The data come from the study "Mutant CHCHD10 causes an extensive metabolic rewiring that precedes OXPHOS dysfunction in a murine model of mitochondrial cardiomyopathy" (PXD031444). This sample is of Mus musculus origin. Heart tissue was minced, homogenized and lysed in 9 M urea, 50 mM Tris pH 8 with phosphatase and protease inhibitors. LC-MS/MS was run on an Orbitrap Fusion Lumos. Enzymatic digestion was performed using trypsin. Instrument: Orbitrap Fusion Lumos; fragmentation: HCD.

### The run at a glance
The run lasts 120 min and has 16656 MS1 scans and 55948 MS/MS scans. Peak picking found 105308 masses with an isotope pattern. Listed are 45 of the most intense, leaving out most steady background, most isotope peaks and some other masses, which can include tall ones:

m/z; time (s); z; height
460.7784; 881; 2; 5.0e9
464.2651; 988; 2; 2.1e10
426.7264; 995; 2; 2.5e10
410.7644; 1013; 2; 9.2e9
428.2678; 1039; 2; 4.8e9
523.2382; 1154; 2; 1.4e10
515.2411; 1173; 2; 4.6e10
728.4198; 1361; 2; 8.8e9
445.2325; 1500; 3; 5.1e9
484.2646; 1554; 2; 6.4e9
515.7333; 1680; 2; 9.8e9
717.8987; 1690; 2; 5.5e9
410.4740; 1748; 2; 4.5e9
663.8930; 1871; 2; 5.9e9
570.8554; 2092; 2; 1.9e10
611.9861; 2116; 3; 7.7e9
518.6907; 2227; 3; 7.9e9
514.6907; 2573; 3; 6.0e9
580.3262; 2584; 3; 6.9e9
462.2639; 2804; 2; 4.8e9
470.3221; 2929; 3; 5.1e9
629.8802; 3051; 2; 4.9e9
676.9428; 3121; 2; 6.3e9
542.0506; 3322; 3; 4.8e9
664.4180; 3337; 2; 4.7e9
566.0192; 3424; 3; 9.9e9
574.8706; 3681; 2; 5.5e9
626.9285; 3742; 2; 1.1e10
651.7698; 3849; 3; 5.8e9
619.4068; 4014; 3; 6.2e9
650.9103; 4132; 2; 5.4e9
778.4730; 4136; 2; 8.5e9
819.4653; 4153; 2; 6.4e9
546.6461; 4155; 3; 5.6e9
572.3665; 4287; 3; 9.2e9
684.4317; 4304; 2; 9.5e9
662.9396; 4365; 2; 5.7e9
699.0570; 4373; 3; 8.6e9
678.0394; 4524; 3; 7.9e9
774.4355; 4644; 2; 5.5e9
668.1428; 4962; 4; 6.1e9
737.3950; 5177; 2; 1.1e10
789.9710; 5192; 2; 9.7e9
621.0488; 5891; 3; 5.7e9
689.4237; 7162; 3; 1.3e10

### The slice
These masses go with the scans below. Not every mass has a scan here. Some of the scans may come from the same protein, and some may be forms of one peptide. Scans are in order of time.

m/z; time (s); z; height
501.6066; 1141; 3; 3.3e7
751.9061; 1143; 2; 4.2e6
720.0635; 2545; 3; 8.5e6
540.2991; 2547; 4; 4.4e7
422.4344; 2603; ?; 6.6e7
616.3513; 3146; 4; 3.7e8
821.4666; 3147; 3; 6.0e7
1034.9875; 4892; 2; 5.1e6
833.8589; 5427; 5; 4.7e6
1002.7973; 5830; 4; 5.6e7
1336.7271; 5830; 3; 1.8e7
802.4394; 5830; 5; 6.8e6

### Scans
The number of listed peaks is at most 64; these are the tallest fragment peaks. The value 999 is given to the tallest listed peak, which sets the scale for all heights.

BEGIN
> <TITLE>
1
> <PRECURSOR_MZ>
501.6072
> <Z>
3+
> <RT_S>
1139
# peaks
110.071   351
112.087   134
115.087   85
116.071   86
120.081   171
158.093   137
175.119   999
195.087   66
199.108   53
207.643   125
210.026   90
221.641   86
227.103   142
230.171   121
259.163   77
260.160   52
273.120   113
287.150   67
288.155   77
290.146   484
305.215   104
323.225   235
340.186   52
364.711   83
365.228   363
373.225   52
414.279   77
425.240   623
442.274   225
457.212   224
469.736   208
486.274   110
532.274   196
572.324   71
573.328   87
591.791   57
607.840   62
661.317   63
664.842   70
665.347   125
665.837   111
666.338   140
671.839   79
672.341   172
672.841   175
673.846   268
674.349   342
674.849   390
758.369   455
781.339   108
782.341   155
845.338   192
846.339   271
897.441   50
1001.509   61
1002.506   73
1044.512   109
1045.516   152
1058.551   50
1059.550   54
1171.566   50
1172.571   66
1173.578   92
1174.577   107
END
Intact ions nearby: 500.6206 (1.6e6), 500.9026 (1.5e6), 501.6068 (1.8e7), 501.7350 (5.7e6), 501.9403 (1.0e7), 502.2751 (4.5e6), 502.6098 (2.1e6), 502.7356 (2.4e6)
Peak identities: 175.119 = y1; 290.146 = y2; 532.274 = y4; 661.317 = y5; 758.369 = y6; 442.274 = b1; 221.641 = b1^2; 373.225 = b3^2; 486.274 = b5^2; 158.093 = y1-17; 273.120 = y2-17; 897.441 = y7-17; 1044.512 = y8-17; 364.711 = b3-17^2; 414.279 = a1; 340.186 = int PEL; 110.071 = Imm-H; 112.087 = Imm-R-17; 120.081 = Imm-F; 305.215 = cleaved tag
Likeliest peptide: (+304.21)-HFRPELEDR - 0.99
From: NADH dehydrogenase [ubiquinone] flavoprotein 1, mitochondrial (Ndufv1, Q91YT0)

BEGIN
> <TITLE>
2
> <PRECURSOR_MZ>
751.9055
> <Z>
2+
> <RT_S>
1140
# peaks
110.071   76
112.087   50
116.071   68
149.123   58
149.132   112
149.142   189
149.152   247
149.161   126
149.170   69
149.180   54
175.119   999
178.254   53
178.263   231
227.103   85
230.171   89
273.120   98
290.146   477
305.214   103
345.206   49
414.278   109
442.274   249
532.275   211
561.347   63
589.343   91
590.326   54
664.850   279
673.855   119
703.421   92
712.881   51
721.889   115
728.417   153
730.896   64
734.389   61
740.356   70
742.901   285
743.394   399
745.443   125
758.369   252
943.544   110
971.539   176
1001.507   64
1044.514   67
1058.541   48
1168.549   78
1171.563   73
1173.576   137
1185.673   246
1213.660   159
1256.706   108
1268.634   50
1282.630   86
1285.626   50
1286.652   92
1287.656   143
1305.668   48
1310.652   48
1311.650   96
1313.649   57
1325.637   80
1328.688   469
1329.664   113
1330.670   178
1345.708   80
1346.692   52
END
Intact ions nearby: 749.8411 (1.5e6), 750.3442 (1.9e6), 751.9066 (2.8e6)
Same neutral mass as scan 1, in a different charge state and at about the same time. The peaks in common include that scan's b1, y1, y2, y4 and y6.
Peak identities: 175.119 = y1; 290.146 = y2; 532.275 = y4; 758.369 = y6; 442.274 = b1; 589.343 = b2; 745.443 = b3; 971.539 = b5; 1213.660 = b7; 1328.688 = b8; 664.850 = b8^2; 273.120 = y2-17; 740.356 = y6-18; 1044.514 = y8-17; 728.417 = b3-17; 414.278 = a1; 561.347 = a2; 943.544 = a5; 1185.673 = a7; 742.901 = precursor-18^2; 743.394 = precursor-17^2; 227.103 = int PE; 110.071 = Imm-H; 112.087 = Imm-R-17; 305.214 = cleaved tag
Likeliest peptide: (+304.21)-HFRPELEDR - 0.99
From: NADH dehydrogenase [ubiquinone] flavoprotein 1, mitochondrial (Ndufv1, Q91YT0)

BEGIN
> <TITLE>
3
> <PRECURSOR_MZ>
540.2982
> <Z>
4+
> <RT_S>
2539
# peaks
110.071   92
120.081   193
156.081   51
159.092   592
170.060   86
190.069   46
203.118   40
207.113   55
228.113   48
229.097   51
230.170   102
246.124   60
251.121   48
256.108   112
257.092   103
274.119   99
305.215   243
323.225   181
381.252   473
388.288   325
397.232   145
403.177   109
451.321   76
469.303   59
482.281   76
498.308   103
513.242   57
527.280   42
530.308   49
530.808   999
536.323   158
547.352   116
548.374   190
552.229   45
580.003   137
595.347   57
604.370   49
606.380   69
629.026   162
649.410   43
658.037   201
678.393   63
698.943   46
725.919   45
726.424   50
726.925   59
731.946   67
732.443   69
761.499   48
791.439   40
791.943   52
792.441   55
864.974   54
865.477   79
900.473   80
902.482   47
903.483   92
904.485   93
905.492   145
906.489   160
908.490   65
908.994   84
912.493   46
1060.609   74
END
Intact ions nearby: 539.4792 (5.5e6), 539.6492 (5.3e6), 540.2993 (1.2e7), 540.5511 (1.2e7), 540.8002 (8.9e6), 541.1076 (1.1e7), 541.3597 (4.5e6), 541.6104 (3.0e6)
Peak identities: 451.321 = y1; 548.374 = y2; 761.499 = y4; 381.252 = y4^2; 482.281 = y6^2; 1060.609 = y7; 530.808 = y7^2; 498.308 = y8^3; 536.323 = y9^3; 580.003 = y10^3; 629.026 = y11^3; 658.037 = y12^3; 274.119 = b2; 552.229 = b4; 256.108 = b2-18; 403.177 = b3-18; 246.124 = a2; 513.242 = int PSDGR; 547.352 = int NK(+304.21); 678.393 = int MNK(+304.21); 120.081 = Imm-F; 159.092 = Imm-W; 305.215 = cleaved tag
Likeliest peptide: WSFMNK(+304.21)PSDGRPK(+304.21) - 0.99
From: NADH dehydrogenase [ubiquinone] flavoprotein 1, mitochondrial (Ndufv1, Q91YT0)

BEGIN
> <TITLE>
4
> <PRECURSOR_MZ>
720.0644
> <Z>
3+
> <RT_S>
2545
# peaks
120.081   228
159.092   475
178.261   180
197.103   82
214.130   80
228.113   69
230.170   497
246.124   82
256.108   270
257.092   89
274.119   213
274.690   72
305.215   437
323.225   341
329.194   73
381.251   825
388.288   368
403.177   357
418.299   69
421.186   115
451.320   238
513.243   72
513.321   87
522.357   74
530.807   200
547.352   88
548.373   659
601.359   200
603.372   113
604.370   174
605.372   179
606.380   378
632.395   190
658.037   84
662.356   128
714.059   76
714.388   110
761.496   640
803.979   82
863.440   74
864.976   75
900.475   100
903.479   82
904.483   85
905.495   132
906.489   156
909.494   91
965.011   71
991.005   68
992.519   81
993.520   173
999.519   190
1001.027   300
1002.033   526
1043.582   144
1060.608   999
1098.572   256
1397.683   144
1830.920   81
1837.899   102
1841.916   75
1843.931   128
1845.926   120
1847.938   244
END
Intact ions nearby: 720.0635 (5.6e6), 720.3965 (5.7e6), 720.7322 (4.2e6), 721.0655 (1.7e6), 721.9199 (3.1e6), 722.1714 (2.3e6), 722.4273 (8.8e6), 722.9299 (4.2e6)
Same neutral mass as scan 3, in a different charge state and at about the same time. The peaks in common include scan 3's b2, y1, y2, y4, y4^2, y7, y7^2 and y12^3.
Peak identities: 451.320 = y1; 548.373 = y2; 274.690 = y2^2; 761.496 = y4; 381.251 = y4^2; 1060.608 = y7; 530.807 = y7^2; 803.979 = y9^2; 658.037 = y12^3; 274.119 = b2; 421.186 = b3; 1098.572 = b6; 1397.683 = b9; 1043.582 = y7-17; 256.108 = b2-18; 403.177 = b3-18; 246.124 = a2; 714.059 = precursor-18^3; 714.388 = precursor-17^3; 214.130 = int GR; 513.243 = int PSDGR; 547.352 = int NK(+304.21); 120.081 = Imm-F; 159.092 = Imm-W; 305.215 = cleaved tag
Likeliest peptide: WSFMNK(+304.21)PSDGRPK(+304.21) - 0.99
From: NADH dehydrogenase [ubiquinone] flavoprotein 1, mitochondrial (Ndufv1, Q91YT0)

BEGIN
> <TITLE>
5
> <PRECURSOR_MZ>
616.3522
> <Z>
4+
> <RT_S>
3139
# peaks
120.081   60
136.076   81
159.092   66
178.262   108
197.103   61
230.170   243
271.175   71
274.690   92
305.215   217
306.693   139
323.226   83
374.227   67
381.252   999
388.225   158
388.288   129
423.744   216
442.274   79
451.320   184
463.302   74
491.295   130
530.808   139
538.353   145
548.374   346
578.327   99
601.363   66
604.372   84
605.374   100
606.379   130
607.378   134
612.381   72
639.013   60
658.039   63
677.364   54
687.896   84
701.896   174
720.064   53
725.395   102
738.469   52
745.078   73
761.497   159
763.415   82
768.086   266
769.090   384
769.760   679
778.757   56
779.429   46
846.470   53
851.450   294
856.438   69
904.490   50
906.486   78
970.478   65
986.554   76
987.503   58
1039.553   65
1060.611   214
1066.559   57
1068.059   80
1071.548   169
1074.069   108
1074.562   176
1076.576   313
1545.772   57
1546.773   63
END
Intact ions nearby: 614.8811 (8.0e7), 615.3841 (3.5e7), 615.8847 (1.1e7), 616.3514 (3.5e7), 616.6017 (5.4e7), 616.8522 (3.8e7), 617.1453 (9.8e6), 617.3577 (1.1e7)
Compared with scan 4, the neutral mass is about 304.21 Da heavier. The peaks in common include scan 4's y1, y2, y2^2, y4, y4^2, y7, y7^2 and y12^3. Moved by the same mass: scan 4's b2 to 578.327, b3 to 725.395.
Peak identities: 451.320 = y1; 548.374 = y2; 274.690 = y2^2; 761.497 = y4; 381.252 = y4^2; 1060.611 = y7; 530.808 = y7^2; 986.554 = y12^2; 658.039 = y12^3; 491.295 = b1; 578.327 = b2; 725.395 = b3; 856.438 = b4; 970.478 = b5; 701.896 = b6^2; 851.450 = b9^2; 639.013 = b11^3; 463.302 = a1; 120.081 = Imm-F; 159.092 = Imm-W; 305.215 = cleaved tag
Likeliest peptide: (+304.21)-WSFMNK(+304.21)PSDGRPK(+304.21) - 0.99
From: NADH dehydrogenase [ubiquinone] flavoprotein 1, mitochondrial (Ndufv1, Q91YT0)

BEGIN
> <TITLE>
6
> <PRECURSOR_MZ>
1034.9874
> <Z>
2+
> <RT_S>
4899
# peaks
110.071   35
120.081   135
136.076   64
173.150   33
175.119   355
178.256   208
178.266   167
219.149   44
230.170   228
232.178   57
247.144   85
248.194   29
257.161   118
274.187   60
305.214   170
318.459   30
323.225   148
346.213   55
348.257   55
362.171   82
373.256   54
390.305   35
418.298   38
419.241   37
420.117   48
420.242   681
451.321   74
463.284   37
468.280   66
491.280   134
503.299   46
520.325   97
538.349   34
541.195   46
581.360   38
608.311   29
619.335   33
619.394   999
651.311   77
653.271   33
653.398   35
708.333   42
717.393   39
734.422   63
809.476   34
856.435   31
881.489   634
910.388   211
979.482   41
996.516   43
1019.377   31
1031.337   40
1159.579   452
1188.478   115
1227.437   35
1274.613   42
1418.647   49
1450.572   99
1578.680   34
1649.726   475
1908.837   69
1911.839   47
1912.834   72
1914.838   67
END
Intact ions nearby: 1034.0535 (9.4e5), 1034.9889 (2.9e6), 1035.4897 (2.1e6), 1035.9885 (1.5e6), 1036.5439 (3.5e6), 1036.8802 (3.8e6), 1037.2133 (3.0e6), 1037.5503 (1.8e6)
Peak identities: 175.119 = y1; 274.187 = y2; 373.256 = y3; 520.325 = y4; 619.394 = y5; 734.422 = y6; 881.489 = y7; 996.516 = y8; 1159.579 = y9; 1274.613 = y10; 1418.647 = y12; 1578.680 = y13; 1649.726 = y14; 420.242 = b1; 491.280 = b2; 651.311 = b3; 708.333 = b4; 910.388 = b6; 1188.478 = b8; 1450.572 = b10; 257.161 = y2-17; 503.299 = y4-17; 717.393 = y6-17; 979.482 = y8-17; 463.284 = a2; 219.149 = int VF-28; 247.144 = int VF; 346.213 = int VFV; 362.171 = int FDV; 420.117 = int C(+57.02)GSD; 541.195 = int DYDF; 120.081 = Imm-F; 136.076 = Imm-Y; 305.214 = cleaved tag
Likeliest peptide: (+304.21)-N(+0.98)AC(+57.02)GSDYDFDVFVVR - 0.99
From: NADH dehydrogenase [ubiquinone] flavoprotein 1, mitochondrial (Ndufv1, Q91YT0)

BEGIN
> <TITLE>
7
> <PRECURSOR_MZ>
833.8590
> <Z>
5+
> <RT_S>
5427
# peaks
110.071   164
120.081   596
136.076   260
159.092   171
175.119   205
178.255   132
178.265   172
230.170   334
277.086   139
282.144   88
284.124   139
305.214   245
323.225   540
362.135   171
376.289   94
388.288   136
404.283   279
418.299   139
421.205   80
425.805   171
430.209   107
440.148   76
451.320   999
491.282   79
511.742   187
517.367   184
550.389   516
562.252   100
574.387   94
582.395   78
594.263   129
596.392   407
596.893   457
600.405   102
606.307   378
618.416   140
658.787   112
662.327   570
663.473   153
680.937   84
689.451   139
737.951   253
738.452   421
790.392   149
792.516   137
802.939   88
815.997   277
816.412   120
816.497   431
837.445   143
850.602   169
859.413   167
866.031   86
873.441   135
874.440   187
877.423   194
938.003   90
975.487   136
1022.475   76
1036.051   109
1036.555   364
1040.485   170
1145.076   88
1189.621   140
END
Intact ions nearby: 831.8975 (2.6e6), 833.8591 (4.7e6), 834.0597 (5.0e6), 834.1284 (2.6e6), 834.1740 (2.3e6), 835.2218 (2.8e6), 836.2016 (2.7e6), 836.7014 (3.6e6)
Peak identities: 175.119 = y1; 1036.051 = y19^2; 418.299 = b1; 850.602 = b2; 425.805 = b2^2; 596.392 = b5^2; 737.951 = b8^2; 815.997 = b10^2; 120.081 = Imm-F; 305.214 = cleaved tag; 596.893 = b5^2 M+1; 738.452 = b8^2 M+1; 816.497 = b10^2 M+1; 1036.555 = y19^2 M+1
Likeliest peptide: (+304.21)-LK(+304.21)PPFPADVGVFGC(+57.02)PTTVANVETVAVSPTIC(+57.02)RR isolated at M+1 - 0.35; else (+304.21)-LK(+304.21)PPFPADVGVFGC(+57.02)PTTVAN(+0.98)VETVAVSPTIC(+57.02)RR - 0.15; else something else - 0.50
From: NADH dehydrogenase [ubiquinone] flavoprotein 1, mitochondrial (Ndufv1, Q91YT0), if the peptide is right

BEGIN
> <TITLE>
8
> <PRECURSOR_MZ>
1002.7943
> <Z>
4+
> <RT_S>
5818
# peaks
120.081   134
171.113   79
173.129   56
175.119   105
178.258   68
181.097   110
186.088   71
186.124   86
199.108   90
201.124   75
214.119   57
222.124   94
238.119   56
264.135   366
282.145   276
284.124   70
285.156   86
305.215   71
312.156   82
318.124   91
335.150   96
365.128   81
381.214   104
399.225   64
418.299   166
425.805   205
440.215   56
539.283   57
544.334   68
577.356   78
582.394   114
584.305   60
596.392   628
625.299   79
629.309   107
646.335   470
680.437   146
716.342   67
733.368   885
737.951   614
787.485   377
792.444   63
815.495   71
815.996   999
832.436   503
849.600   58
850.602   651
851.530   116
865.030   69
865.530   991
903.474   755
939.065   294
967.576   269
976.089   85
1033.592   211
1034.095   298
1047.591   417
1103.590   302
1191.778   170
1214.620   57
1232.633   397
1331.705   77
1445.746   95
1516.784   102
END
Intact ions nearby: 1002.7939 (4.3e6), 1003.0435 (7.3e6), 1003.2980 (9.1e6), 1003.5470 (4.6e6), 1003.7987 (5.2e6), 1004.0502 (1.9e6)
Peak identities: 175.119 = y1; 335.150 = y2; 646.335 = y5; 733.368 = y6; 832.436 = y7; 903.474 = y8; 1103.590 = y10; 1232.633 = y11; 1331.705 = y12; 1445.746 = y13; 1516.784 = y14; 418.299 = b1; 850.602 = b2; 425.805 = b2^2; 1191.778 = b5; 596.392 = b5^2; 680.437 = b7^2; 737.951 = b8^2; 787.485 = b9^2; 815.996 = b10^2; 865.530 = b11^2; 939.065 = b12^2; 967.576 = b13^2; 1047.591 = b14^2; 318.124 = y2-17; 629.309 = y5-17; 716.342 = y6-17; 1214.620 = y11-18; 171.113 = int VA; 173.129 = int TV-28; 181.097 = int PT-18; 186.088 = int AN; 186.124 = int NV-28; 199.108 = int PT; 201.124 = int TV; 214.119 = int NV; 284.124 = int PAD; 285.156 = int VAN; 365.128 = int FGC(+57.02); 399.225 = int PTTV; 440.215 = int PADVG; 539.283 = int PADVGV; 584.305 = int PTTVAN; 625.299 = int PPFPAD; 120.081 = Imm-F; 305.215 = cleaved tag
Likeliest peptide: (+304.21)-LK(+304.21)PPFPADVGVFGC(+57.02)PTTVANVETVAVSPTIC(+57.02)R - 0.99
From: NADH dehydrogenase [ubiquinone] flavoprotein 1, mitochondrial (Ndufv1, Q91YT0)

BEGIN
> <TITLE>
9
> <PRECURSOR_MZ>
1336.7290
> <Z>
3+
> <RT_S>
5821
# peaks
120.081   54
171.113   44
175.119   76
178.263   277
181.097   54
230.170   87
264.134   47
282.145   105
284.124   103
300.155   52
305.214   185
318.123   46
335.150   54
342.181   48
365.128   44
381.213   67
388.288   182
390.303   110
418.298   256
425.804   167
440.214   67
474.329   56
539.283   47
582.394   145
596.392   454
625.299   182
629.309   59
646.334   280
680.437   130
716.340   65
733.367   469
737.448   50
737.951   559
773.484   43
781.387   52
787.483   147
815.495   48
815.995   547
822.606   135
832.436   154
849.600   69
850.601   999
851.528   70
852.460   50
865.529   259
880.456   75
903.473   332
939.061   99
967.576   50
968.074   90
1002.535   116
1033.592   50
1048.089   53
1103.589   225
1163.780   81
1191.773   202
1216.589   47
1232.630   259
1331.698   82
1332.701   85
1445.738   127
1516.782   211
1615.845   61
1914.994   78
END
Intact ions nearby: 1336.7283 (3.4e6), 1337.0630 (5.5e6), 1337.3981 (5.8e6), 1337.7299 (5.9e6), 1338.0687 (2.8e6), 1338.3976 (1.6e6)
Same neutral mass as scan 8, at another charge and at about the same time. The peaks in common include scan 8's y6, y7, y8, y10, y11, y12, y13 and y14.
Peak identities: 175.119 = y1; 335.150 = y2; 646.334 = y5; 733.367 = y6; 832.436 = y7; 903.473 = y8; 1002.535 = y9; 1103.589 = y10; 1232.630 = y11; 1331.698 = y12; 1445.738 = y13; 1516.782 = y14; 1615.845 = y15; 1914.994 = y18; 418.298 = b1; 850.601 = b2; 425.804 = b2^2; 474.329 = b3^2; 1191.773 = b5; 596.392 = b5^2; 680.437 = b7^2; 737.951 = b8^2; 787.483 = b9^2; 815.995 = b10^2; 865.529 = b11^2; 939.061 = b12^2; 967.576 = b13^2; 318.123 = y2-17; 629.309 = y5-17; 716.340 = y6-17; 390.303 = a1; 822.606 = a2; 1163.780 = a5; 171.113 = int VA; 282.145 = int PTT-18; 284.124 = int PAD; 300.155 = int PTT; 342.181 = int PPF; 365.128 = int FGC(+57.02); 440.214 = int PADVG; 539.283 = int PADVGV; 625.299 = int PPFPAD; 120.081 = Imm-F; 305.214 = cleaved tag; 968.074 = b13^2 M+1; 1332.701 = y12 M+1
Likeliest peptide: (+304.21)-LK(+304.21)PPFPADVGVFGC(+57.02)PTTVANVETVAVSPTIC(+57.02)R - 0.99
From: NADH dehydrogenase [ubiquinone] flavoprotein 1, mitochondrial (Ndufv1, Q91YT0)

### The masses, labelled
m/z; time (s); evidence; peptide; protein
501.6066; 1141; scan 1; (+304.21)-HFRPELEDR; Ndufv1
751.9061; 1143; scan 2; (+304.21)-HFRPELEDR; Ndufv1
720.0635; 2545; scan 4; WSFMNK(+304.21)PSDGRPK(+304.21); Ndufv1
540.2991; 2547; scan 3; WSFMNK(+304.21)PSDGRPK(+304.21); Ndufv1
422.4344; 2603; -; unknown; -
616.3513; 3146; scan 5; (+304.21)-WSFMNK(+304.21)PSDGRPK(+304.21); Ndufv1
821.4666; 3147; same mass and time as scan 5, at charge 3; (+304.21)-WSFMNK(+304.21)PSDGRPK(+304.21); Ndufv1
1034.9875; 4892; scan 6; (+304.21)-N(+0.98)AC(+57.02)GSDYDFDVFVVR; Ndufv1
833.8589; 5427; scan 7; (+304.21)-LK(+304.21)PPFPADVGVFGC(+57.02)PTTVANVETVAVSPTIC(+57.02)RR isolated at M+1 (only a guess); Ndufv1, if the peptide is right
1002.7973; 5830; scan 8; (+304.21)-LK(+304.21)PPFPADVGVFGC(+57.02)PTTVANVETVAVSPTIC(+57.02)R; Ndufv1
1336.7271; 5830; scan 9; (+304.21)-LK(+304.21)PPFPADVGVFGC(+57.02)PTTVANVETVAVSPTIC(+57.02)R; Ndufv1
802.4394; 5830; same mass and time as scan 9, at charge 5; (+304.21)-LK(+304.21)PPFPADVGVFGC(+57.02)PTTVANVETVAVSPTIC(+57.02)R; Ndufv1

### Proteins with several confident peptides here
- Scans 1, 2, 3, 4, 5, 6, 8 and 9: 4 peptides of NADH dehydrogenase [ubiquinone] flavoprotein 1, mitochondrial (Ndufv1, Q91YT0). These scans cover residues 99-111, 185-199, 225-256 and 441-449 of its 464 residues. Scan 7 may belong here too.